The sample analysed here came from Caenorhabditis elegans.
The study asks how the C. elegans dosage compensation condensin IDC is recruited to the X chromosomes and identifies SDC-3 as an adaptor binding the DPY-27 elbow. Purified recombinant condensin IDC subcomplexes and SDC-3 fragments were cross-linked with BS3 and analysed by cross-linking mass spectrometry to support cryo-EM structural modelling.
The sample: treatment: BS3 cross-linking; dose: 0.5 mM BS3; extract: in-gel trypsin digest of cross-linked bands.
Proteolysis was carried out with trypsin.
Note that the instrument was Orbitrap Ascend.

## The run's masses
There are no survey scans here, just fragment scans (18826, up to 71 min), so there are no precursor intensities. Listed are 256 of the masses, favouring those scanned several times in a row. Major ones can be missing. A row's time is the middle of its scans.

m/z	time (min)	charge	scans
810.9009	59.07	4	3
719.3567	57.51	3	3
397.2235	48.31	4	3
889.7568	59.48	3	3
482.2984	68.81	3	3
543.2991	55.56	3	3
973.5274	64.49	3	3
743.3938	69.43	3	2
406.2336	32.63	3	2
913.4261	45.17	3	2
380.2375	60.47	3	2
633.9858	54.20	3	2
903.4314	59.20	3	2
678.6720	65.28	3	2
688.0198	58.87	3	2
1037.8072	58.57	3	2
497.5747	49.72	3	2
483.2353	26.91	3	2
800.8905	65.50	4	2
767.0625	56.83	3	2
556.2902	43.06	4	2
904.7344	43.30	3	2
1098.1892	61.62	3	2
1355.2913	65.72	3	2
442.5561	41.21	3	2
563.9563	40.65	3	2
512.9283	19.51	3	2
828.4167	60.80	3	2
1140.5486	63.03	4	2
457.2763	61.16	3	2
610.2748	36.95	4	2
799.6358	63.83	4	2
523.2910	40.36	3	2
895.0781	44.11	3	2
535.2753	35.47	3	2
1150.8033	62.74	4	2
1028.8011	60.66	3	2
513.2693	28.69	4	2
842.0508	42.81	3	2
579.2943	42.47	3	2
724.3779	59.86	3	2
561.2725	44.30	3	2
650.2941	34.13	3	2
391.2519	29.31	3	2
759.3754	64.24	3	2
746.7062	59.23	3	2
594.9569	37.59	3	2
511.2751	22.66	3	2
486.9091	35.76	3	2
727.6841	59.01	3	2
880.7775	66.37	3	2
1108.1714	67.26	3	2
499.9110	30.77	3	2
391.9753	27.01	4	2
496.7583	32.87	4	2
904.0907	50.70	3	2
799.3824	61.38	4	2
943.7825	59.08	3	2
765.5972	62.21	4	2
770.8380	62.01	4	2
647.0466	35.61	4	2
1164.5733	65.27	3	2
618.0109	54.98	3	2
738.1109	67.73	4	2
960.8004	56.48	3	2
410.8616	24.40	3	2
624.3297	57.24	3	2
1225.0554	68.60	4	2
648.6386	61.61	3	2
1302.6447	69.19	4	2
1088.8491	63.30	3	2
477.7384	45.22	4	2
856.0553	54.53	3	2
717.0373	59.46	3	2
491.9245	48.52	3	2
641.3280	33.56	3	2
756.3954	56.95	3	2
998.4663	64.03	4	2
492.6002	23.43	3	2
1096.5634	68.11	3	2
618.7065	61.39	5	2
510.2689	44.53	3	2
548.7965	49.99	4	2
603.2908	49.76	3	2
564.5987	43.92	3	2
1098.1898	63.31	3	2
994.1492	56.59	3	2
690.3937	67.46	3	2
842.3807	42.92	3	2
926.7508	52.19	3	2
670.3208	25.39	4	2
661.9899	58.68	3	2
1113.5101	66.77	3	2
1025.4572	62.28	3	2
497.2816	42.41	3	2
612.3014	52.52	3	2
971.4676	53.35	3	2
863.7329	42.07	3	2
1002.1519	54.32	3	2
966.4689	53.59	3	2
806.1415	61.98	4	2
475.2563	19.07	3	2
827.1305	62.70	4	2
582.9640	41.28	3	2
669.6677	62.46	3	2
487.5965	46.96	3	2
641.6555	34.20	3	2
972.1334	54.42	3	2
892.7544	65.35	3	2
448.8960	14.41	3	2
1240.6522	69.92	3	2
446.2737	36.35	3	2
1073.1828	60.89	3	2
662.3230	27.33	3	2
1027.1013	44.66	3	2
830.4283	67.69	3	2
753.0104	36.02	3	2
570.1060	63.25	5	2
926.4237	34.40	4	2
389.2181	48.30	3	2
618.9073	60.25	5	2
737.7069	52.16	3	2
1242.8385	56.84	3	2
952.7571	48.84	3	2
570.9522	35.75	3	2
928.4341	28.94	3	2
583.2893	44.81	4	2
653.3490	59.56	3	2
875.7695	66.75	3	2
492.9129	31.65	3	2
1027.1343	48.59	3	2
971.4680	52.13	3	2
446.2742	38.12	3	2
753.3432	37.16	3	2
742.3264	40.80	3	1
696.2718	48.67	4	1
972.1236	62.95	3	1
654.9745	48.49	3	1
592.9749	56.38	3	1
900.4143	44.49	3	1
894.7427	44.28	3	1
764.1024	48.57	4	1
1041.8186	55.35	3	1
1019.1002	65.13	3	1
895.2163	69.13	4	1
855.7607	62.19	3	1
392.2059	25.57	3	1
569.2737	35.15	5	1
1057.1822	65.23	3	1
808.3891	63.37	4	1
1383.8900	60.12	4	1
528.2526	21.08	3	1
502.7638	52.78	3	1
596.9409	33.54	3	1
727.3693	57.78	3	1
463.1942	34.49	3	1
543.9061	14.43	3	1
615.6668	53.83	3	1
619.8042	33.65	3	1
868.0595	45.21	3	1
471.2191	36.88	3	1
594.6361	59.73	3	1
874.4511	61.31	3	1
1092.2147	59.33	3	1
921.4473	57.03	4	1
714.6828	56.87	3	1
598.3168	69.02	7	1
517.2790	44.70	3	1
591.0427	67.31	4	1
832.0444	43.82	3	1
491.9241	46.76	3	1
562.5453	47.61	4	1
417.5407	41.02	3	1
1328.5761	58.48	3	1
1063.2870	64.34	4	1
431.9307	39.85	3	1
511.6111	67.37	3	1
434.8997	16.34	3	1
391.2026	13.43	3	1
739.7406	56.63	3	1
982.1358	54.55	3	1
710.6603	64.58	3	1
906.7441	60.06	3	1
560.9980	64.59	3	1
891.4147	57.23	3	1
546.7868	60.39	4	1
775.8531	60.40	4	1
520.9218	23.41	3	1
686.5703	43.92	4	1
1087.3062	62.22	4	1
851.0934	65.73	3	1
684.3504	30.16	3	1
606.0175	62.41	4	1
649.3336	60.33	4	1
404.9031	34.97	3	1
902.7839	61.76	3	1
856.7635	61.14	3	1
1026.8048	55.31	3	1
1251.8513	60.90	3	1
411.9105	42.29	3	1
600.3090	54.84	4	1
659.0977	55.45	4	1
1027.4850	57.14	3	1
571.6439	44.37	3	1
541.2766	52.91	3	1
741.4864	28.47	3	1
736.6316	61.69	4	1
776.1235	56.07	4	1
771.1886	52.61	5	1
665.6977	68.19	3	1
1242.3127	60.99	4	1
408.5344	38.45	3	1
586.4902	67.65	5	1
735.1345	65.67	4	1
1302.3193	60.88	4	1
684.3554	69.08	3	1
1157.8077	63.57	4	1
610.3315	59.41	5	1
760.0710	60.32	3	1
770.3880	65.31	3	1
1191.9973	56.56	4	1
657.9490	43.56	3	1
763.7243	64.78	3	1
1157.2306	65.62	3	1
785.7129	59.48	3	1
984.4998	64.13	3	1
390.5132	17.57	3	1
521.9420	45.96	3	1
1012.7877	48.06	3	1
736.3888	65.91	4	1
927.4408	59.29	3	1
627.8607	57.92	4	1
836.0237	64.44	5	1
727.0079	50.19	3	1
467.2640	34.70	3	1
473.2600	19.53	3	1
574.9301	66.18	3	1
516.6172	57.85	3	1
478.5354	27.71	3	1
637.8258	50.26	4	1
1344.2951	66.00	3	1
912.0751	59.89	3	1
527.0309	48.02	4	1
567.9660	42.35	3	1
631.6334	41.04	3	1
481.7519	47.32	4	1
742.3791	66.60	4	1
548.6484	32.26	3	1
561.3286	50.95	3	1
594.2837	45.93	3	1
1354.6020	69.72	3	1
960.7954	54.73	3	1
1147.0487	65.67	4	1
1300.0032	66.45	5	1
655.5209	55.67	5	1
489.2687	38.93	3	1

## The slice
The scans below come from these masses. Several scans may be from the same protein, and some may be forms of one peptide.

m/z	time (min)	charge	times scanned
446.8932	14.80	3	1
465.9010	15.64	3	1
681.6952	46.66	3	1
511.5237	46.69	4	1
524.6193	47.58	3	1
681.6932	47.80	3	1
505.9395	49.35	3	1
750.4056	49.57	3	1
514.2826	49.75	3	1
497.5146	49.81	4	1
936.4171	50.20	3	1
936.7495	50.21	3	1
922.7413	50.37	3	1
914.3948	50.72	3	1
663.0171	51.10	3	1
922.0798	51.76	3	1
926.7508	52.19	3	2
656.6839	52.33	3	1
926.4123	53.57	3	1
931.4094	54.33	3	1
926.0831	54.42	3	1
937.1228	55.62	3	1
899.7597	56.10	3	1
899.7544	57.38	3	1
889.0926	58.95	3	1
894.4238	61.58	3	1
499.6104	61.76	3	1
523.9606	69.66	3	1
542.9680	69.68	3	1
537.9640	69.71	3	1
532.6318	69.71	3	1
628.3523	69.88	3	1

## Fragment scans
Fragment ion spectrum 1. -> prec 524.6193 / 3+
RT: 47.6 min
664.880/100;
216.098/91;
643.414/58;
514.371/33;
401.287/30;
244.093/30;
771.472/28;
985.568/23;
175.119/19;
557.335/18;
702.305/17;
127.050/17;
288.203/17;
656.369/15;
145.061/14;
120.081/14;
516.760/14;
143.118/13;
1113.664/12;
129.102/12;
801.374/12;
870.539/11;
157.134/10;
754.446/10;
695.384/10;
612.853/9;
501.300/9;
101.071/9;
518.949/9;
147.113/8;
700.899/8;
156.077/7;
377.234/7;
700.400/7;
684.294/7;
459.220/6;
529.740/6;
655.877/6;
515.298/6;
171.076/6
Best candidate: (cam)-DASQKDVQELLLR - 0.65; alternatively D(cam)ASQKDVQELLLR - 0.25
Same sequence; the site is what is uncertain.
Protein: Chromosome condensation protein dpy-27 (dpy-27, P48996)
Ion assignments under the best match:
664.880 → y11++
216.098 → a2
643.414 → y5
514.371 → y4
401.287 → y3
244.093 → b2
771.472 → y6
985.568 → y8
175.119 → y1
557.335 → y9++
702.305 → b6
288.203 → y2
656.369 → y11-NH3++
145.061 → a1
1113.664 → y9
801.374 → b7
870.539 → y7
754.446 → y6-NH3
612.853 → y10-NH3++
101.071 → Q immonium
700.899 → y12++ 13C
377.234 → y6-H2O++
700.400 → y12++
684.294 → b6-H2O
459.220 → SQKD internal
529.740 → b9++
655.877 → y11-H2O++

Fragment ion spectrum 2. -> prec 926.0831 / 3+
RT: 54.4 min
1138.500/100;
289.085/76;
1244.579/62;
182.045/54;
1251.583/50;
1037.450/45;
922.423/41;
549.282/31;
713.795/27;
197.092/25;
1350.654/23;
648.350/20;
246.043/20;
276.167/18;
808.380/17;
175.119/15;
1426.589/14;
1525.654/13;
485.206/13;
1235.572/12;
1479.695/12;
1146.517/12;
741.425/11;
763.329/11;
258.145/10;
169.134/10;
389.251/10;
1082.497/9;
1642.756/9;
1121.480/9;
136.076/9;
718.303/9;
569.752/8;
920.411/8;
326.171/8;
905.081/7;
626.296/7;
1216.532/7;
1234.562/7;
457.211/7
Best candidate: (+26)-DM(ox)PVENYDKYEVLTDNC(cam)VC(cam)ITR - 0.85; alternatively something unlisted - 0.15
Protein: Chromosome condensation protein dpy-27 (dpy-27, P48996)
Ion assignments:
1138.500 → y9
289.085 → b2
1244.579 → y20++
1251.583 → y10
1037.450 → y8
922.423 → y7
549.282 → y4
713.795 → b11++
1350.654 → y11
648.350 → y5
276.167 → y2
808.380 → y6
175.119 → y1
1426.589 → b11
1525.654 → b12
485.206 → b4
1235.572 → y20-H2O++
1479.695 → y12
1146.517 → y18++
763.329 → b12++
389.251 → y3
1642.756 → y13
1121.480 → y9-NH3
136.076 → Y immonium
718.303 → PVENYD internal
569.752 → y9++
920.411 → parent-NH3+++
326.171 → PVE internal
626.296 → y10++
1234.562 → y10-NH3
457.211 → a4

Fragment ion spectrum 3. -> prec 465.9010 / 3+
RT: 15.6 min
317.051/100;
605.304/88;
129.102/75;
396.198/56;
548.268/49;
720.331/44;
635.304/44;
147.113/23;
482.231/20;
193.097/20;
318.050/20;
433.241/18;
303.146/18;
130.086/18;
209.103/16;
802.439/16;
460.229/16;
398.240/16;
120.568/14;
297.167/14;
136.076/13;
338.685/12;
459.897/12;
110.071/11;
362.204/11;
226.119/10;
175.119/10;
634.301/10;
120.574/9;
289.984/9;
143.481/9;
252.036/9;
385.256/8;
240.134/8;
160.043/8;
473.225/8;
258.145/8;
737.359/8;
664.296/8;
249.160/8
Best candidate: (cam)-YRIDDKDASQK - 0.35; alternatively YRID(cam)DKDASQK - 0.20; alternatively something unlisted - 0.45
Same sequence; the site is what is uncertain.
Protein: Chromosome condensation protein dpy-27 (dpy-27, P48996), if the peptide is right
Ion assignments under the best match:
605.304 → b4
129.102 → y1-H2O
396.198 → y7++
548.268 → y5
720.331 → b5
147.113 → y1
482.231 → b7++
193.097 → a1
433.241 → y4
130.086 → y1-NH3
460.229 → parent-NH3+++
136.076 → Y immonium
338.685 → y6++
459.897 → parent-H2O+++
362.204 → y3
473.225 → b7-H2O++
258.145 → y2-NH3

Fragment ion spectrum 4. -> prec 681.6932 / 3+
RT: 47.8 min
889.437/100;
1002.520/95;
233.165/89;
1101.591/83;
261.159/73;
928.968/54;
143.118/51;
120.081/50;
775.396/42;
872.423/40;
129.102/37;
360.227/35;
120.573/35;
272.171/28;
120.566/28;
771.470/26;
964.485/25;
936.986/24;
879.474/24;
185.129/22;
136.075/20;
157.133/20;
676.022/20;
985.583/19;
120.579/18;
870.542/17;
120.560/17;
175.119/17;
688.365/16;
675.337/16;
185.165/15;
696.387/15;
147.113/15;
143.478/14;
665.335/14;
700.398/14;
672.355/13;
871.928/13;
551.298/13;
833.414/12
Best candidate: (cam)-IDDKDASQKDVQELLLR - 0.35; alternatively something unlisted - 0.65
Protein: Chromosome condensation protein dpy-27 (dpy-27, P48996), if the peptide is right
Ion assignments:
143.118 → a1
771.470 → y6
936.986 → y16++
879.474 → y15++
676.022 → parent-NH3+++
870.542 → y7
175.119 → y1
700.398 → y12++

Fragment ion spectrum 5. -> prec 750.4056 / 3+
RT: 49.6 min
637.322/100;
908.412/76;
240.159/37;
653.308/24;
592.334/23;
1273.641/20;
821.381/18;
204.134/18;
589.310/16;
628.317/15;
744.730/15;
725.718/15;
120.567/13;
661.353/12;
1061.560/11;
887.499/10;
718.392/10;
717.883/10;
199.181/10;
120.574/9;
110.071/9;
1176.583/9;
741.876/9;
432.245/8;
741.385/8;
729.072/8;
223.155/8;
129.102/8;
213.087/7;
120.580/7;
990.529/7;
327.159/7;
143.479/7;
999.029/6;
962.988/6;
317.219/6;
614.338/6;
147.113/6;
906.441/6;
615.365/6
Best candidate: HILGPFHKNLTM(ox)ILGPNGSGK via the M+2 peak - 0.15; alternatively HILGPFHKNLTM(ox)ILGPN(deam)GSGK via the M+1 peak - 0.10; alternatively something unlisted - 0.75
The 1 Da shift has two readings: isotope or deamidation.
Protein: Chromosome condensation protein dpy-27 (dpy-27, P48996), if the peptide is right
Ion assignments under the best match:
204.134 → y2
110.071 → H immonium
223.155 → a2
129.102 → y1-H2O
990.529 → y19-NH3++
999.029 → y19++
147.113 → y1

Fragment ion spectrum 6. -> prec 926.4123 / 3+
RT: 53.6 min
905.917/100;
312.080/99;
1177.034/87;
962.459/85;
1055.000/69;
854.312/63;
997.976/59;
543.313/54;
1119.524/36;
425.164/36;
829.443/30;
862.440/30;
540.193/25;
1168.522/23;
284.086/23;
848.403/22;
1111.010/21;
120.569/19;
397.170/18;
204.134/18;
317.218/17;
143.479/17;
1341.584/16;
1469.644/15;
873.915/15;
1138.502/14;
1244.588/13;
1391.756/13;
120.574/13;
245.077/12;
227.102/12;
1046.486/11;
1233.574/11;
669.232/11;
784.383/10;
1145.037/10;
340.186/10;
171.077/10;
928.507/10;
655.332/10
Best candidate: (carb)-DMPVENYDKYEVLTDNC(cam)VC(cam)ITR - 0.30; alternatively something unlisted - 0.70
Protein: Chromosome condensation protein dpy-27 (dpy-27, P48996), if the peptide is right
Ion assignments:
1138.502 → y9
1244.588 → y20++
1233.574 → y10-H2O

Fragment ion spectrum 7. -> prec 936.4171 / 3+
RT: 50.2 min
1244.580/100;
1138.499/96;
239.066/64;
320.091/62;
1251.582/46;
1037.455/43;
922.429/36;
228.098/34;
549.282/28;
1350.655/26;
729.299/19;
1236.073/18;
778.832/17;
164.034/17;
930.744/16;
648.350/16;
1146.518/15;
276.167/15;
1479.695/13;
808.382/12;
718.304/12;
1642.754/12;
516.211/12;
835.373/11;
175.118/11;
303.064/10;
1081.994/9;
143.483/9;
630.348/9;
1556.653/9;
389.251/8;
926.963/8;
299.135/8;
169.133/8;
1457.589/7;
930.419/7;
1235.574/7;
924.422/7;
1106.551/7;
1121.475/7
Best candidate: D(cam)M(ox)PVENYDKYEVLTDNC(cam)VC(cam)ITR - 0.45; alternatively (cam)-DM(ox)PVENYDKYEVLTDNC(cam)VC(cam)ITR - 0.45
Same sequence; the site is what is uncertain.
Protein: Chromosome condensation protein dpy-27 (dpy-27, P48996)
Ion assignments under the best match:
1244.580 → y20++
1138.499 → y9
320.091 → b2
1251.582 → y10
1037.455 → y8
922.429 → y7
549.282 → y4
1350.655 → y11
729.299 → b11++
1236.073 → y20-NH3++
778.832 → b12++
930.744 → parent-NH3+++
648.350 → y5
1146.518 → y18++
276.167 → y2
1479.695 → y12
808.382 → y6
718.304 → PVENYD internal
1642.754 → y13
516.211 → b4
835.373 → b13++
175.118 → y1
1081.994 → y17++
1556.653 → b12
389.251 → y3
1457.589 → b11
930.419 → parent-H2O+++
1235.574 → y20-H2O++
1121.475 → y9-NH3

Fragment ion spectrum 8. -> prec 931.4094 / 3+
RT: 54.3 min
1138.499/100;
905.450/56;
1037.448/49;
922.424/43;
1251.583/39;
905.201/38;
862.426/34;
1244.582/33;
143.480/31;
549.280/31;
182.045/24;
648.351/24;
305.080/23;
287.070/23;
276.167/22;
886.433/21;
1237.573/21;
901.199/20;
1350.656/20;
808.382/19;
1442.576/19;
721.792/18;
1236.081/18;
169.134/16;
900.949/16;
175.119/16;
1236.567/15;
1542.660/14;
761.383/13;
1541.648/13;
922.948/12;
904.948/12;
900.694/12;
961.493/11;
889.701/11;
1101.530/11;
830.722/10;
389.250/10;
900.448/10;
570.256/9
Against scan 2, this peptide measures about 15.98 Da heavier. Recurring here: scan 2's y5, y6, y7, y8, y9, y10, y11 and y20++. Moved by the same mass, divided by the ion's charge: that scan's b11 to 1442.576, b11++ to 721.792, b12 to 1541.648.
Best candidate: (ac)-DM(ox)PVENYDKYEVLTDNC(cam)VC(cam)ITR - 0.65; alternatively something unlisted - 0.35
Protein: Chromosome condensation protein dpy-27 (dpy-27, P48996), if the peptide is right
Ion assignments:
1138.499 → y9
1037.448 → y8
922.424 → y7
1251.583 → y10
1244.582 → y20++
549.280 → y4
648.351 → y5
305.080 → b2
287.070 → b2-H2O
276.167 → y2
1350.656 → y11
808.382 → y6
1442.576 → b11
721.792 → b11++
175.119 → y1
1542.660 → b12 13C
1541.648 → b12
389.250 → y3
570.256 → YDKY internal

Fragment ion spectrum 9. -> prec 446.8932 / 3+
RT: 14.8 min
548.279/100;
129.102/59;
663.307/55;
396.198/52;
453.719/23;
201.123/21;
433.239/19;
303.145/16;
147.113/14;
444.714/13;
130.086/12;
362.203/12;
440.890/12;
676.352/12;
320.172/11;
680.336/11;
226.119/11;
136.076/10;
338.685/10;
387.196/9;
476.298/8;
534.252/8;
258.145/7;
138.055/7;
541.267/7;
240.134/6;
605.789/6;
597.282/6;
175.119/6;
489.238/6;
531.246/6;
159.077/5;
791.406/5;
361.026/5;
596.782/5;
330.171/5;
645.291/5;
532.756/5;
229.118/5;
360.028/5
Best candidate: YRIDDKDASQK - 0.99
Protein: Chromosome condensation protein dpy-27 (dpy-27, P48996)
Ion assignments:
548.279 → b4
129.102 → y1-H2O
663.307 → b5
453.719 → b7++
201.123 → ID-CO internal
433.239 → y4
303.145 → b2-NH3
147.113 → y1
444.714 → b7-H2O++
130.086 → y1-NH3
362.203 → y3
440.890 → parent-H2O+++
320.172 → b2
136.076 → Y immonium
338.685 → y6++
387.196 → b6-H2O++
258.145 → y2-NH3
597.282 → b10++ 13C
489.238 → b8++
159.077 → AS internal
791.406 → b6
596.782 → b10++
330.171 → y6-NH3++
532.756 → b9++
229.118 → ID internal

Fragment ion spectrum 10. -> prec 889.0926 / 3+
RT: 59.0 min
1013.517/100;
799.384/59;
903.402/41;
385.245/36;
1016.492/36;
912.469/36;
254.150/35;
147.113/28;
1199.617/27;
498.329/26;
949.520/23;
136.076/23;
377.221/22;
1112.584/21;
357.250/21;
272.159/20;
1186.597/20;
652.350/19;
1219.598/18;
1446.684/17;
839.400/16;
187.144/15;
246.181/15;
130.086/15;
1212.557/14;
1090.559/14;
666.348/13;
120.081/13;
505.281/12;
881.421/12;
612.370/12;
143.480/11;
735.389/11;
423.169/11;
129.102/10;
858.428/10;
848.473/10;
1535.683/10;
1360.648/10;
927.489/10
Best candidate: LSALINSGGNYESC(cam)SVTIM(ox)FQMVK - 0.99
Protein: Chromosome condensation protein dpy-27 (dpy-27, P48996)
Ion assignments:
1013.517 → y8
799.384 → y6
385.245 → b4
912.469 → y7
254.150 → b3-H2O
147.113 → y1
1199.617 → y10
498.329 → b5
949.520 → y8-CH4SO
136.076 → Y immonium
377.221 → y3
1112.584 → y9
357.250 → a4
272.159 → b3
652.350 → y5
1219.598 → b12
1446.684 → y12
246.181 → y2
130.086 → y1-NH3
1090.559 → b11
120.081 → F immonium
505.281 → y4
612.370 → b6
735.389 → y6-CH4SO
423.169 → M(ox)FQ internal
129.102 → y1-H2O
848.473 → y7-CH4SO
1535.683 → b15-H2O
927.489 → b10

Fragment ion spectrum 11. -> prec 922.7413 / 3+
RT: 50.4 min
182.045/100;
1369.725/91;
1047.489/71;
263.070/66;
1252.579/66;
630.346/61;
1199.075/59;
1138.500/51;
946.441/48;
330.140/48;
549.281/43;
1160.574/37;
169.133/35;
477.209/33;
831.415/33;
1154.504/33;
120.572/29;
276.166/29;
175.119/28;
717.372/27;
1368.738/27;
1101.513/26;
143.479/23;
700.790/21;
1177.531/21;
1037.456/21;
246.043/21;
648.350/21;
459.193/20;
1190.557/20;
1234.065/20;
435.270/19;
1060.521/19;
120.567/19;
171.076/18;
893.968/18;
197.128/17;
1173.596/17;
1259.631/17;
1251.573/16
Best candidate: unidentified

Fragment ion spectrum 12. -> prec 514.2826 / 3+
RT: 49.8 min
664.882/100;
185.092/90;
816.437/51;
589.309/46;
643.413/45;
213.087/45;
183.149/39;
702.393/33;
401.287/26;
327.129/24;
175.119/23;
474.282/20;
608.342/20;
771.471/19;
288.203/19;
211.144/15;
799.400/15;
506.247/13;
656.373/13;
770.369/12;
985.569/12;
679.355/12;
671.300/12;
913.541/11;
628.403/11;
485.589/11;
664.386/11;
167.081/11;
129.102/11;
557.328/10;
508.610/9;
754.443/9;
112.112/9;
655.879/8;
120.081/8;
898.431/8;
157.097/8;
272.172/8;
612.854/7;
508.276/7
Best candidate: (+26)-DASQKDVQELLLR - 0.70; alternatively something unlisted - 0.30
Protein: Chromosome condensation protein dpy-27 (dpy-27, P48996), if the peptide is right
Ion assignments:
664.882 → y11++
185.092 → a2
643.413 → y5
213.087 → b2
401.287 → y3
175.119 → y1
771.471 → y6
288.203 → y2
656.373 → y11-NH3++
770.369 → b7
985.569 → y8
671.300 → b6
508.610 → parent-NH3+++
754.443 → y6-NH3
655.879 → y11-H2O++
898.431 → b8
612.854 → y10-NH3++
508.276 → parent-H2O+++

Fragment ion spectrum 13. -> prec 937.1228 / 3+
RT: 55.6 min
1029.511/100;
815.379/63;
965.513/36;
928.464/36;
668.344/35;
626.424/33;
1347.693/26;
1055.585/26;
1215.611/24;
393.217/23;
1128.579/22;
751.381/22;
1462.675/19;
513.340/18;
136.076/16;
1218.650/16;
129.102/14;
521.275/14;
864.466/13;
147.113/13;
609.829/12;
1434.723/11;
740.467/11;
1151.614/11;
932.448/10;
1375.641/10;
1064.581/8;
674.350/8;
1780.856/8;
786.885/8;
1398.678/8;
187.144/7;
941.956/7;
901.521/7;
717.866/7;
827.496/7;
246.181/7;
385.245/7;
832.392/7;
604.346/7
Best candidate: KLSALINSGGNYESC(cam)SVTIM(ox)FQM(ox)VK - 0.99
Protein: Chromosome condensation protein dpy-27 (dpy-27, P48996)
Ion assignments:
1029.511 → y8
815.379 → y6
965.513 → y8-CH4SO
928.464 → y7
668.344 → y5
626.424 → b6
1347.693 → b13
1055.585 → b11
1215.611 → y10
393.217 → y3
1128.579 → y9
751.381 → y6-CH4SO
1462.675 → y12
513.340 → b5
136.076 → Y immonium
1218.650 → b12
129.102 → y1-H2O
521.275 → y4
864.466 → y7-CH4SO
147.113 → y1
609.829 → b12++
1434.723 → b14
740.467 → b7
1151.614 → y10-CH4SO
932.448 → b18-H2O++
1375.641 → y11
1064.581 → y9-CH4SO
674.350 → b13++
1780.856 → b17
1398.678 → y12-CH4SO
717.866 → b14++
827.496 → b8
246.181 → y2
385.245 → LSAL internal
832.392 → b16-H2O++
604.346 → y5-CH4SO

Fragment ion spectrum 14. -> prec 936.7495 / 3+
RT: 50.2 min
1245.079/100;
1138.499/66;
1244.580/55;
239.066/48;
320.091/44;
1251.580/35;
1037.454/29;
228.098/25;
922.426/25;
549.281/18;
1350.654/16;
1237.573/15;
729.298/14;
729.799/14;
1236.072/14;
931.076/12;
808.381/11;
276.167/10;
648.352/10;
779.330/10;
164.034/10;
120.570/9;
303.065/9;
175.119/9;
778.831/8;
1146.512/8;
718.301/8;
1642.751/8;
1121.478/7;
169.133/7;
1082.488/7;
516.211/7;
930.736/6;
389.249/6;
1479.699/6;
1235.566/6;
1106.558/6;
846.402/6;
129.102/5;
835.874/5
Best candidate: none found

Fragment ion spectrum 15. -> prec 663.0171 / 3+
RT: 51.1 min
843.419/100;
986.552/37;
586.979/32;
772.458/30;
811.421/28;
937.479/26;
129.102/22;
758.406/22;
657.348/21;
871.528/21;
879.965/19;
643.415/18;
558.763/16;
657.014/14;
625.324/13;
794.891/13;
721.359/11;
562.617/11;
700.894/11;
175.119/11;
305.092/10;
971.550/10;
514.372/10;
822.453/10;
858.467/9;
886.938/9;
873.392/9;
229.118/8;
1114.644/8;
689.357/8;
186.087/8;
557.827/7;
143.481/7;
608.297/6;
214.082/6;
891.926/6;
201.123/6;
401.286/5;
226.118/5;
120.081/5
Best candidate: IDDKDASQKDVQ(deam)ELLLR - 0.99
Protein: Chromosome condensation protein dpy-27 (dpy-27, P48996)
Ion assignments:
986.552 → y8
586.979 → y15+++
772.458 → y6
937.479 → y16++
758.406 → y13++
657.348 → parent-H2O+++ 13C
871.528 → y7
879.965 → y15++
643.415 → y5
558.763 → b10++
657.014 → parent-H2O+++
625.324 → y16+++
700.894 → y12++
175.119 → y1
514.372 → y4
822.453 → y14++
873.392 → b8
229.118 → b2
1114.644 → y9
557.827 → y9++
608.297 → b11++
201.123 → a2
401.286 → y3

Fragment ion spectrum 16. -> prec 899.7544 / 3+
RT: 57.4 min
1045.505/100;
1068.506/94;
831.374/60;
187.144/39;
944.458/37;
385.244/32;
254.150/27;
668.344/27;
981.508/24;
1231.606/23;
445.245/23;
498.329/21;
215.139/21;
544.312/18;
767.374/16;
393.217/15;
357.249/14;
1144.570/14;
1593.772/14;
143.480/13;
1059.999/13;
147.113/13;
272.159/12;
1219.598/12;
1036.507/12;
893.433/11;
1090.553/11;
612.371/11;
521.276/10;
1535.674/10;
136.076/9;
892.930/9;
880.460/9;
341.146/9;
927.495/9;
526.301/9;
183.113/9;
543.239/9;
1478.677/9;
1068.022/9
Against scan 10, the neutral mass is about 31.99 Da heavier. The peaks in common include scan 10's b3, b4, b5, b6, b10, b11, b12 and y1. Moved by the same mass: that scan's y6 to 831.374, y7 to 944.458, y8 to 1045.505, y9 to 1144.570, y10 to 1231.606.
Best candidate: LSALINSGGNYESC(cam)SVTIM(diox)FQM(ox)VK - 0.90
Protein: Chromosome condensation protein dpy-27 (dpy-27, P48996)
Ion assignments:
1045.505 → y8
831.374 → y6
187.144 → TI-CO internal
944.458 → y7
385.244 → b4
254.150 → b3-H2O
668.344 → y5
981.508 → y8-CH4SO
1231.606 → y10
498.329 → b5
215.139 → TI internal
767.374 → y6-CH4SO
393.217 → y3
357.249 → a4
1144.570 → y9
147.113 → y1
272.159 → b3
1219.598 → b12
1090.553 → b11
612.371 → b6
521.276 → y4
1535.674 → b15-H2O
136.076 → Y immonium
880.460 → y7-CH4SO
927.495 → b10
183.113 → b2-H2O
1478.677 → y12

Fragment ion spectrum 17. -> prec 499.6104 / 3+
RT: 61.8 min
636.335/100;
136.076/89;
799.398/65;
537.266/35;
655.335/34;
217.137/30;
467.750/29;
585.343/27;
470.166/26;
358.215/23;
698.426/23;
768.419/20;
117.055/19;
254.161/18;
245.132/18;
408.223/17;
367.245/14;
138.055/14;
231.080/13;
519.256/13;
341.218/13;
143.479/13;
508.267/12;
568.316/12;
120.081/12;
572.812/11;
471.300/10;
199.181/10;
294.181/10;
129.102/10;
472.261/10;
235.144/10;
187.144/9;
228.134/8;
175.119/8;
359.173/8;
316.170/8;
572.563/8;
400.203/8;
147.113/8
Best candidate: MIILNIYVENFK - 0.99
Protein: Chromosome condensation protein dpy-27 (dpy-27, P48996)
Ion assignments:
636.335 → y5
136.076 → Y immonium
799.398 → y6
537.266 → y4
217.137 → a2
585.343 → b5
358.215 → b3
698.426 → b6
245.132 → b2
408.223 → y3
519.256 → y4-H2O
341.218 → ILN internal
568.316 → b5-NH3
120.081 → F immonium
471.300 → b4
294.181 → y2
129.102 → y1-H2O
228.134 → LN internal
400.203 → y6++
147.113 → y1

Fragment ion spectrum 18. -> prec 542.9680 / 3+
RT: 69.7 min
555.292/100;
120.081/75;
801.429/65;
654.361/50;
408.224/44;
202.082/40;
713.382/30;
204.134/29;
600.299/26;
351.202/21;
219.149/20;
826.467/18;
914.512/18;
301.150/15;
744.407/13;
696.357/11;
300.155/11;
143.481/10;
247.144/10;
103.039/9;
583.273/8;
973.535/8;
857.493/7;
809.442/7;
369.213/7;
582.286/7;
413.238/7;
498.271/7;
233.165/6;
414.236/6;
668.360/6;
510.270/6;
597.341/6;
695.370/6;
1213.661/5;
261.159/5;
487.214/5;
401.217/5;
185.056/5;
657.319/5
Best candidate: not identified

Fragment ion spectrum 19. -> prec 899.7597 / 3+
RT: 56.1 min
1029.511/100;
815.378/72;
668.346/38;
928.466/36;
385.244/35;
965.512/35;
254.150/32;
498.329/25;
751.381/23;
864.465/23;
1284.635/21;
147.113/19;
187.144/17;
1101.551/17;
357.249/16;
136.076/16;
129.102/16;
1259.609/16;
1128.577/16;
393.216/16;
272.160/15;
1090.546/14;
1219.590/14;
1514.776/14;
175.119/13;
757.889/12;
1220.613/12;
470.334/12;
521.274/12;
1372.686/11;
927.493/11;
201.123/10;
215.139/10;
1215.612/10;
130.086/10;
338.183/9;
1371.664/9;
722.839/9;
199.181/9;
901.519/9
Best candidate: LSALINSGGNYESC(cam)SVTIM(diox)FQM(ox)VK - 0.35; alternatively something unlisted - 0.65
Protein: Chromosome condensation protein dpy-27 (dpy-27, P48996), if the peptide is right
Ion assignments:
668.346 → y5
385.244 → b4
254.150 → b3-H2O
498.329 → b5
147.113 → y1
357.249 → a4
136.076 → Y immonium
129.102 → y1-H2O
393.216 → y3
272.160 → b3
1090.546 → b11
1219.590 → b12
470.334 → a5
521.274 → y4
927.493 → b10
201.123 → b2
130.086 → y1-NH3

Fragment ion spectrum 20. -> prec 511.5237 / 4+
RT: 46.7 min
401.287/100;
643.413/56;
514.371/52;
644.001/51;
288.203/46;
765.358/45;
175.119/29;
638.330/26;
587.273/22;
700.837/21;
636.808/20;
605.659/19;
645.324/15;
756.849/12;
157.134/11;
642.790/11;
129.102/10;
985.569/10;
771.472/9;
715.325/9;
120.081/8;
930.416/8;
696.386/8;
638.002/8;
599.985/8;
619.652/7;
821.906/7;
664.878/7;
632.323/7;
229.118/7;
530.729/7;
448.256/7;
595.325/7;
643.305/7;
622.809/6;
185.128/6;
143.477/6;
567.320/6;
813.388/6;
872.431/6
Best candidate: IDDK(cam)DASQKDVQELLLR - 0.35; alternatively IDDKD(cam)ASQKDVQELLLR - 0.15; alternatively IDD(cam)KDASQKDVQELLLR - 0.15; alternatively (cam)-IDDKDASQKDVQELLLR - 0.05; alternatively something unlisted - 0.30
Same sequence; the site is what is uncertain.
Protein: Chromosome condensation protein dpy-27 (dpy-27, P48996), if the peptide is right
Ion assignments under the best match:
401.287 → y3
643.413 → y5
514.371 → y4
644.001 → y16+++
288.203 → y2
765.358 → b13++
175.119 → y1
587.273 → b10++
700.837 → b12++
636.808 → b11++
605.659 → y15+++
756.849 → b13-NH3++
985.569 → y8
771.472 → y6
715.325 → b6
930.416 → b8
821.906 → b14++
664.878 → y11++
229.118 → b2
567.320 → y14+++
813.388 → b14-NH3++

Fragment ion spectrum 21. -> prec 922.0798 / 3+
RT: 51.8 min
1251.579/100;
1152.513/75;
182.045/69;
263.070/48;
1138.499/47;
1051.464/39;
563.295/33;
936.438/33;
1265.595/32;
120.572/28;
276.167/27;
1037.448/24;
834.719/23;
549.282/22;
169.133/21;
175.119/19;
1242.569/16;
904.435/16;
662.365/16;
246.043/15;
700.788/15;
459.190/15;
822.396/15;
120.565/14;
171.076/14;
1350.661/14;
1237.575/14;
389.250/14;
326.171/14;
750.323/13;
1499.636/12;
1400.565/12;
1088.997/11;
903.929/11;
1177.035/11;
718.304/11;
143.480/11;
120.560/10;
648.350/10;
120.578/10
Relative to scan 2, this peptide measures about 12.01 Da lighter. Recurring here: that scan's y1, y2 and y3.
Best candidate: DM(ox)PVENYDKYEVLTDNC(cam)VC(pam)ITR - 0.90
Protein: Chromosome condensation protein dpy-27 (dpy-27, P48996)
Ion assignments:
1251.579 → y20++
1152.513 → y9
263.070 → b2
1051.464 → y8
563.295 → y4
936.438 → y7
1265.595 → y10
276.167 → y2
175.119 → y1
1242.569 → y20-H2O++
662.365 → y5
700.788 → b11++
459.190 → b4
822.396 → y6
389.250 → y3
326.171 → PVE internal
750.323 → b12++
1499.636 → b12
1400.565 → b11
1088.997 → y17++
718.304 → PVENYD internal

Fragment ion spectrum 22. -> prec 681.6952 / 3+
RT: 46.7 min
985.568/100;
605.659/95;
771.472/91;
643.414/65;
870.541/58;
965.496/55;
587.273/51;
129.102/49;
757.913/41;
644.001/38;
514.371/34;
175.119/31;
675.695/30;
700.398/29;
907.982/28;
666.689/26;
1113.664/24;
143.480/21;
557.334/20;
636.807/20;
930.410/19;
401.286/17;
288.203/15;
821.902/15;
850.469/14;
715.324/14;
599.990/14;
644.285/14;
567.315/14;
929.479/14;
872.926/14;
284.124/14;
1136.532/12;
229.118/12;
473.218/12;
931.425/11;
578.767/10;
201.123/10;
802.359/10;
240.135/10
Relative to scan 15, this peptide measures about 56.03 Da heavier. Shared peaks include that scan's b2, y1, y3, y4 and y5. Shifted by that mass, divided by the ion's charge: scan 15's y14++ to 850.469, y15++ to 907.982, y15+++ to 605.659, y16++ to 965.496, y16+++ to 644.001.
Best candidate: IDDK(cam)DASQKDVQELLLR - 0.85; alternatively something unlisted - 0.15
Protein: Chromosome condensation protein dpy-27 (dpy-27, P48996)
Ion assignments:
985.568 → y8
605.659 → y15+++
771.472 → y6
643.414 → y5
870.541 → y7
965.496 → y16++
587.273 → b10++
757.913 → y13++
644.001 → y16+++
514.371 → y4
175.119 → y1
675.695 → parent-H2O+++
700.398 → y12++
907.982 → y15++
1113.664 → y9
557.334 → y9++
636.807 → b11++
930.410 → b8
401.286 → y3
288.203 → y2
821.902 → b14++
850.469 → y14++
715.324 → b6
644.285 → b5
567.315 → y14+++
229.118 → b2
201.123 → a2
802.359 → b7

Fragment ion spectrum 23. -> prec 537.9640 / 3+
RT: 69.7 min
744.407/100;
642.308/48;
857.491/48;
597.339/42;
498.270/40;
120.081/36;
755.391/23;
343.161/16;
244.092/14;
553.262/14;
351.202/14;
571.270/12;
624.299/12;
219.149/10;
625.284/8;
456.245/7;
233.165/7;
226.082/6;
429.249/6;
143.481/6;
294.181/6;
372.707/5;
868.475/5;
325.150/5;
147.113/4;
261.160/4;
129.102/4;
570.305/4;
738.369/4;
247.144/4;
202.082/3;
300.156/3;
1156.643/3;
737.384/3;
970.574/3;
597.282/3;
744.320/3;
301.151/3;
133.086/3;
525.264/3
Best candidate: (ac)-SNVIDALLFVFGFK - 0.85; alternatively something unlisted - 0.15
Protein: Chromosome condensation protein dpy-27 (dpy-27, P48996)
Ion assignments:
744.407 → y6
642.308 → b6
857.491 → y7
597.339 → y5
498.270 → y4
120.081 → F immonium
755.391 → b7
343.161 → b3
244.092 → b2
553.262 → b5-H2O
351.202 → y3
571.270 → b5
624.299 → b6-H2O
219.149 → FV-CO internal
625.284 → b6-NH3
456.245 → b4
233.165 → LF-CO internal
226.082 → b2-H2O
429.249 → y7++
294.181 → y2
372.707 → y6++
868.475 → b8
325.150 → b3-H2O
147.113 → y1
261.160 → LF internal
129.102 → y1-H2O
570.305 → y10-NH3++
738.369 → b7-NH3
247.144 → FV internal
300.156 → IDA internal
1156.643 → y10
737.384 → b7-H2O
970.574 → y8

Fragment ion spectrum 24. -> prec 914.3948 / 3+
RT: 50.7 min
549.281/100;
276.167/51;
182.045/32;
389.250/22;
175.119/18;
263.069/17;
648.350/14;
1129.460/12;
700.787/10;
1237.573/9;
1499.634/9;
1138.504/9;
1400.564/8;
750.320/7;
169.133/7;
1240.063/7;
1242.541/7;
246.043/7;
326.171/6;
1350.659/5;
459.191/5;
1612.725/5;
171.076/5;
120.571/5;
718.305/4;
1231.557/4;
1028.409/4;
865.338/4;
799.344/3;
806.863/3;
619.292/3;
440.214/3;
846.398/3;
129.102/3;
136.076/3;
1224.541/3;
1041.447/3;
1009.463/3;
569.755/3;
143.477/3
Compared with scan 21, the neutral mass is about 23.05 Da lighter. The peaks in common include that scan's b4, b11, b11++, b12, b12++, y1, y2 and y3. Shifted by that mass, divided by the ion's charge: scan 21's y6 to 799.344, y8 to 1028.409, y9 to 1129.460, y10 to 1242.541, y20++ to 1240.063.
Best candidate: DM(ox)PVENYDKYEVLTDNC(triox)VC(cam)ITR - 0.90
Protein: Chromosome condensation protein dpy-27 (dpy-27, P48996)
Ion assignments:
549.281 → y4
276.167 → y2
389.250 → y3
175.119 → y1
263.069 → b2
648.350 → y5
1129.460 → y9
700.787 → b11++
1499.634 → b12
1400.564 → b11
750.320 → b12++
1240.063 → y20++
1242.541 → y10
326.171 → PVE internal
459.191 → b4
1612.725 → b13
718.305 → PVENYD internal
1028.409 → y8
865.338 → b7
799.344 → y6
806.863 → b13++
440.214 → PVEN internal
136.076 → Y immonium
1224.541 → y10-H2O

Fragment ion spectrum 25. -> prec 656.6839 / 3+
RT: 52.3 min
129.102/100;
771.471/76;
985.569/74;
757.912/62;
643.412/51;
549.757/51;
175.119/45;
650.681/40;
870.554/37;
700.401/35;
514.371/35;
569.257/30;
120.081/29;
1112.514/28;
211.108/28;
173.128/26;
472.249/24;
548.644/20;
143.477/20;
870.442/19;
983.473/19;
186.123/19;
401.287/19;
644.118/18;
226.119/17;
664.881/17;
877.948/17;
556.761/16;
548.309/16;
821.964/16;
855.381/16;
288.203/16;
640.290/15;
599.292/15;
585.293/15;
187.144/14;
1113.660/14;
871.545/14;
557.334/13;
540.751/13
Compared with scan 22, the neutral mass is about 75.03 Da lighter. Shared peaks include scan 22's y4, y5, y6, y8, y9, y9++, y12++ and y13++. Moved by the same mass, divided by the ion's charge: scan 22's b5 to 569.257, b6 to 640.290, b8 to 855.381, b10++ to 549.757, b11++ to 599.292.
Best candidate: ID(-h2o)DKDASQKDVQELLLR - 0.80; alternatively IDD(-h2o)KDASQKDVQELLLR - 0.05
Same sequence; the site is what is uncertain.
Protein: Chromosome condensation protein dpy-27 (dpy-27, P48996)
Ion assignments under the best match:
771.471 → y6
985.569 → y8
757.912 → y13++
643.412 → y5
549.757 → b10++
175.119 → y1
650.681 → parent-H2O+++
700.401 → y12++
514.371 → y4
569.257 → b5
211.108 → b2
548.644 → y14+++ 13C
983.473 → b9
401.287 → y3
664.881 → y11++
548.309 → y14+++
821.964 → y14++
855.381 → b8
288.203 → y2
640.290 → b6
599.292 → b11++
1113.660 → y9
557.334 → y9++
540.751 → b10-H2O++

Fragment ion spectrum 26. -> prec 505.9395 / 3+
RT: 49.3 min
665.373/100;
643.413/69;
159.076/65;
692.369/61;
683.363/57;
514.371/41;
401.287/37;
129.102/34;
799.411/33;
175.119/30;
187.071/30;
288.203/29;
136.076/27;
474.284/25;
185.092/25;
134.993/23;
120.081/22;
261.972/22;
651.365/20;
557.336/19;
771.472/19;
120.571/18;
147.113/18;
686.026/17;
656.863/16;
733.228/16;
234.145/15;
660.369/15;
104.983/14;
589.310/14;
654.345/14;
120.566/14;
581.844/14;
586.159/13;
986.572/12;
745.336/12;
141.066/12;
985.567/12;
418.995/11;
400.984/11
Compared with scan 15, the neutral mass is about 471.23 Da lighter. Shared peaks include that scan's y1, y3, y4 and y5.
Best candidate: DASQ(deam)KDVQELLLR - 0.98
Protein: Chromosome condensation protein dpy-27 (dpy-27, P48996)
Ion assignments:
665.373 → y11++
643.413 → y5
159.076 → a2
514.371 → y4
401.287 → y3
175.119 → y1
187.071 → b2
288.203 → y2
557.336 → y9++
771.472 → y6
656.863 → y11-NH3++
986.572 → y8 13C
745.336 → b7
985.567 → y8

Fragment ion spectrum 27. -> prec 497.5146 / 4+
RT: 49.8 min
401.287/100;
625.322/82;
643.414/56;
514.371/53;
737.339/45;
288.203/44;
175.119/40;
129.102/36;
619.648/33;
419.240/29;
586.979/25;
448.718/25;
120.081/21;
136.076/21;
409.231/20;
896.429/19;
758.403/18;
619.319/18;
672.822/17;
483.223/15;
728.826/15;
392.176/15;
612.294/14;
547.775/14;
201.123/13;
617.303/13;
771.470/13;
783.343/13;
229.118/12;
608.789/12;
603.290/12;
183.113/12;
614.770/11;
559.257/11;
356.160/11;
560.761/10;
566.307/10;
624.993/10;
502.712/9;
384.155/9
The same neutral mass as scan 15, in a different charge state. A modification may sit on another residue here, which would move the fragments between the two sites. The peaks in common include scan 15's b2, y1, y3, y4, y5, y13++, y15+++ and y16+++.
Best candidate: IDDKDASQ(deam)KDVQELLLR - 0.90
Protein: Chromosome condensation protein dpy-27 (dpy-27, P48996)
Ion assignments:
401.287 → y3
625.322 → y16+++
643.414 → y5
514.371 → y4
737.339 → b13++
288.203 → y2
175.119 → y1
586.979 → y15+++
758.403 → y13++
672.822 → b12++
728.826 → b13-NH3++
201.123 → a2
771.470 → y6
229.118 → b2
608.789 → b11++
559.257 → b10++

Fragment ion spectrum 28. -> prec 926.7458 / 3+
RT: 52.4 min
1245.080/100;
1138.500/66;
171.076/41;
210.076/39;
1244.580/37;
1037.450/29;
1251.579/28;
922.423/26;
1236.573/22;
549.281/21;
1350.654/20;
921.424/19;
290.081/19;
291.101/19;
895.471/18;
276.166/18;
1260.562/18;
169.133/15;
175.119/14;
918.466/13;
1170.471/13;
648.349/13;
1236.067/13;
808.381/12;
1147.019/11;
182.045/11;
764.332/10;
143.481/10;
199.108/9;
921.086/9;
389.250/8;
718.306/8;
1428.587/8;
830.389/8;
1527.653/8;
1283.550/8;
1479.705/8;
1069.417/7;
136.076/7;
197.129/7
Against scan 2, the neutral mass is about 1.99 Da heavier. The peaks in common include that scan's y6, y7, y8, y9, y10, y11, y12 and y20++.
Best candidate: (fo)-DM(ox)PVENYDKYEVLTDNC(cam)VC(cam)ITR - 0.65; alternatively DM(ox)PVENYDK(fo)YEVLTDNC(cam)VC(cam)ITR - 0.20; alternatively something unlisted - 0.15
Same sequence; the site is what is uncertain.
Protein: Chromosome condensation protein dpy-27 (dpy-27, P48996)
Ion assignments under the best match:
1245.080 → y20++ 13C
1138.500 → y9
1244.580 → y20++
1037.450 → y8
1251.579 → y10
922.423 → y7
1236.573 → y20-NH3++ 13C
549.281 → y4
1350.654 → y11
276.166 → y2
169.133 → PV-CO internal
175.119 → y1
648.349 → y5
1236.067 → y20-NH3++
808.381 → y6
389.250 → y3
718.306 → PVENYD internal
1479.705 → y12
136.076 → Y immonium
197.129 → PV internal

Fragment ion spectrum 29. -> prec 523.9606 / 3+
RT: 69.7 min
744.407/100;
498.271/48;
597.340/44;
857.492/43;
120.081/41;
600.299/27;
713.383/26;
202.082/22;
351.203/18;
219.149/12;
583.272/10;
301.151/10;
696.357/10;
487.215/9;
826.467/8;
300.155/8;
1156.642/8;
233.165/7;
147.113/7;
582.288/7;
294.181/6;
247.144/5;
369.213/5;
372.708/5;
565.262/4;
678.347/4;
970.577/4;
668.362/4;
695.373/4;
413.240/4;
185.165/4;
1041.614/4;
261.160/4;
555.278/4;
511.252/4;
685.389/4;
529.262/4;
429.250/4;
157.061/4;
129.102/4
Compared with scan 23, the neutral mass is about 42.01 Da lighter. The peaks in common include that scan's y4, y5, y6, y6++, y7, y7++, y8 and y10. Moved by the same mass: that scan's b2 to 202.082, b3 to 301.151, b5 to 529.262, b6 to 600.299, b7 to 713.383.
Best candidate: SNVIDALLFVFGFK - 0.99
Protein: Chromosome condensation protein dpy-27 (dpy-27, P48996)
Ion assignments:
744.407 → y6
498.271 → y4
597.340 → y5
857.492 → y7
120.081 → F immonium
600.299 → b6
713.383 → b7
202.082 → b2
351.203 → y3
219.149 → FV-CO internal
583.272 → b6-NH3
301.151 → b3
696.357 → b7-NH3
826.467 → b8
300.155 → IDA internal
1156.642 → y10
233.165 → LF-CO internal
147.113 → y1
582.288 → b6-H2O
294.181 → y2
247.144 → FV internal
372.708 → y6++
970.577 → y8
695.373 → b7-H2O
413.240 → IDAL internal
1041.614 → y9
261.160 → LF internal
511.252 → b5-H2O
685.389 → a7
529.262 → b5
429.250 → y7++
129.102 → y1-H2O

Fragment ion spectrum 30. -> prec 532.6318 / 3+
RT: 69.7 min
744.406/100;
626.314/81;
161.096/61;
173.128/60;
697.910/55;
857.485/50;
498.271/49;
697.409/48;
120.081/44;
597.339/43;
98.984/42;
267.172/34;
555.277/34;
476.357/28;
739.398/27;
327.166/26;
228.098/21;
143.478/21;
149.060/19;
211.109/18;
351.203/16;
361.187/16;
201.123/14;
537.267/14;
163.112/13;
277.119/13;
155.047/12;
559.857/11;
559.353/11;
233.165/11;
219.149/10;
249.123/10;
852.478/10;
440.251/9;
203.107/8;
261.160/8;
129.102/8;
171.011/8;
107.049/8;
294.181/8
Against scan 29, this peptide measures about 26.01 Da heavier. Shared peaks include scan 29's y2, y3, y4, y5, y6 and y7. Shifted by that mass: that scan's b2 to 228.098, b3 to 327.166, b5 to 555.277, b6 to 626.314, b7 to 739.398.
Best candidate: (+26)-SNVIDALLFVFGFK - 0.80; alternatively something unlisted - 0.20
Protein: Chromosome condensation protein dpy-27 (dpy-27, P48996), if the peptide is right
Ion assignments:
744.406 → y6
626.314 → b6
857.485 → y7
498.271 → y4
120.081 → F immonium
597.339 → y5
555.277 → b5
739.398 → b7
327.166 → b3
228.098 → b2
351.203 → y3
537.267 → b5-H2O
233.165 → LF-CO internal
852.478 → b8
440.251 → b4
261.160 → LF internal
129.102 → y1-H2O
294.181 → y2

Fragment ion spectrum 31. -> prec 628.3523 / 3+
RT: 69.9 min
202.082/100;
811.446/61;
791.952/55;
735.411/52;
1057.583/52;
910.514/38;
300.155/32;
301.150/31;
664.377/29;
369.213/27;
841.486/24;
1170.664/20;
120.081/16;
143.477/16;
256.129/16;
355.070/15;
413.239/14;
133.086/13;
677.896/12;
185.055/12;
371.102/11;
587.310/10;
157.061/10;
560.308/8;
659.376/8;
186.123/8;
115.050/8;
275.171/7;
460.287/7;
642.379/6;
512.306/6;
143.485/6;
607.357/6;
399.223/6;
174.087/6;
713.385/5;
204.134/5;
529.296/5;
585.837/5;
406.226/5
Against scan 29, the neutral mass is about 313.18 Da heavier. Recurring here: scan 29's b2, b3 and b7. Shifted by that mass: scan 29's y1 to 460.287 (y4 here), y2 to 607.357 (y5 here), y3 to 664.377 (y6 here), y4 to 811.446 (y7 here), y5 to 910.514 (y8 here).
Best candidate: SNVIDALLFVFGFK(cam)AGK - 0.90
Protein: Chromosome condensation protein dpy-27 (dpy-27, P48996)
Ion assignments:
202.082 → b2
811.446 → y7
791.952 → y14++
735.411 → y13++
1057.583 → y9
910.514 → y8
300.155 → IDA internal
301.150 → b3
664.377 → y6
841.486 → y15++
1170.664 → y10
120.081 → F immonium
413.239 → IDAL internal
677.896 → y12++
185.055 → b2-NH3
186.123 → y2-H2O
275.171 → y3
460.287 → y4
642.379 → y11++
607.357 → y5
399.223 → VIDA internal
174.087 → a2
713.385 → b7
204.134 → y2
529.296 → y9++
585.837 → y10++
406.226 → y7++

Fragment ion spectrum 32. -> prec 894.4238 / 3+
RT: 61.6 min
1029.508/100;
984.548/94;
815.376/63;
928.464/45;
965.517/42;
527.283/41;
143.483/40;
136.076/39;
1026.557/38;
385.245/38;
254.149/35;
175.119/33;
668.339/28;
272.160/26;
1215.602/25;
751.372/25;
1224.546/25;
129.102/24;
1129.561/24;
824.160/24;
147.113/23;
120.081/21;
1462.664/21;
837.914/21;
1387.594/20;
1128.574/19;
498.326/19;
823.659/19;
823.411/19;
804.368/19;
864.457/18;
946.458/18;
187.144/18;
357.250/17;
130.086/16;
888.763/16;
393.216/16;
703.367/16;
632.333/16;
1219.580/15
Compared with scan 10, this peptide measures about 15.99 Da heavier. Shared peaks include that scan's b3, b4, b5, b12 and y1. Moved by the same mass: scan 10's y3 to 393.216, y5 to 668.339, y6 to 815.376, y7 to 928.464, y8 to 1029.508.
Best candidate: LSALINSGGNYESC(cam)SVTIM(ox)FQM(ox)VK - 0.99
Protein: Chromosome condensation protein dpy-27 (dpy-27, P48996)
Ion assignments:
1029.508 → y8
815.376 → y6
928.464 → y7
136.076 → Y immonium
385.245 → b4
254.149 → b3-H2O
668.339 → y5
272.160 → b3
1215.602 → y10
129.102 → y1-H2O
147.113 → y1
120.081 → F immonium
1462.664 → y12
1128.574 → y9
498.326 → b5
864.457 → y7-CH4SO
357.250 → a4
130.086 → y1-NH3
393.216 → y3
1219.580 → b12

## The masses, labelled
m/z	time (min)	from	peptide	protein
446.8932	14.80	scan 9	YRIDDKDASQK	dpy-27
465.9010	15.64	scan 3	(cam)-YRIDDKDASQK (only a guess)	dpy-27, if the peptide is right
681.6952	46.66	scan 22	IDDK(cam)DASQKDVQELLLR	dpy-27
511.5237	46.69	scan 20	IDDK(cam)DASQKDVQELLLR (only a guess)	dpy-27, if the peptide is right
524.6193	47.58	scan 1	(cam)-DASQKDVQELLLR (site uncertain)	dpy-27
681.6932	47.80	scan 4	(cam)-IDDKDASQKDVQELLLR (only a guess)	dpy-27, if the peptide is right
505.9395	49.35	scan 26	DASQ(deam)KDVQELLLR	dpy-27
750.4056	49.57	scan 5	HILGPFHKNLTM(ox)ILGPNGSGK via the M+2 peak (only a guess)	dpy-27, if the peptide is right
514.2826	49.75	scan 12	(+26)-DASQKDVQELLLR (uncertain)	dpy-27, if the peptide is right
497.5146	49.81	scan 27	IDDKDASQ(deam)KDVQELLLR	dpy-27
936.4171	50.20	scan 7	D(cam)M(ox)PVENYDKYEVLTDNC(cam)VC(cam)ITR (site uncertain)	dpy-27
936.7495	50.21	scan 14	unknown	-
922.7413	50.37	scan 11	unknown	-
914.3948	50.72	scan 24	DM(ox)PVENYDKYEVLTDNC(triox)VC(cam)ITR	dpy-27
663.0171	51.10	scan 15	IDDKDASQKDVQ(deam)ELLLR	dpy-27
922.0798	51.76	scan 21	DM(ox)PVENYDKYEVLTDNC(cam)VC(pam)ITR	dpy-27
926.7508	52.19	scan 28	(fo)-DM(ox)PVENYDKYEVLTDNC(cam)VC(cam)ITR (site uncertain)	dpy-27
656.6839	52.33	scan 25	ID(-h2o)DKDASQKDVQELLLR (site uncertain)	dpy-27
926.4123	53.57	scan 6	(carb)-DMPVENYDKYEVLTDNC(cam)VC(cam)ITR (only a guess)	dpy-27, if the peptide is right
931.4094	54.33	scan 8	(ac)-DM(ox)PVENYDKYEVLTDNC(cam)VC(cam)ITR (uncertain)	dpy-27, if the peptide is right
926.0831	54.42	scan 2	(+26)-DM(ox)PVENYDKYEVLTDNC(cam)VC(cam)ITR	dpy-27
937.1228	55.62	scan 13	KLSALINSGGNYESC(cam)SVTIM(ox)FQM(ox)VK	dpy-27
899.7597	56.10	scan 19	LSALINSGGNYESC(cam)SVTIM(diox)FQM(ox)VK (only a guess)	dpy-27, if the peptide is right
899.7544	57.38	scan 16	LSALINSGGNYESC(cam)SVTIM(diox)FQM(ox)VK	dpy-27
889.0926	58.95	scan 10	LSALINSGGNYESC(cam)SVTIM(ox)FQMVK	dpy-27
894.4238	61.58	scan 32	LSALINSGGNYESC(cam)SVTIM(ox)FQM(ox)VK	dpy-27
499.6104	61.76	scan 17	MIILNIYVENFK	dpy-27
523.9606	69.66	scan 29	SNVIDALLFVFGFK	dpy-27
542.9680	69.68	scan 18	unknown	-
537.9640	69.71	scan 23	(ac)-SNVIDALLFVFGFK	dpy-27
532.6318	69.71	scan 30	(+26)-SNVIDALLFVFGFK (uncertain)	dpy-27, if the peptide is right
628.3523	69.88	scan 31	SNVIDALLFVFGFK(cam)AGK	dpy-27

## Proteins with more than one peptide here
- Scans 1, 2, 7, 9, 10, 13, 15, 16, 17, 21, 22, 23, 24, 25, 26, 27, 28, 29, 31 and 32: 9 peptides of Chromosome condensation protein dpy-27 (dpy-27, P48996). These scans cover residues 91-102, 129-145, 150-196 and 206-224 of its 1469 residues. Scans 3, 4, 5, 6, 8, 12, 19, 20 and 30 may belong here too.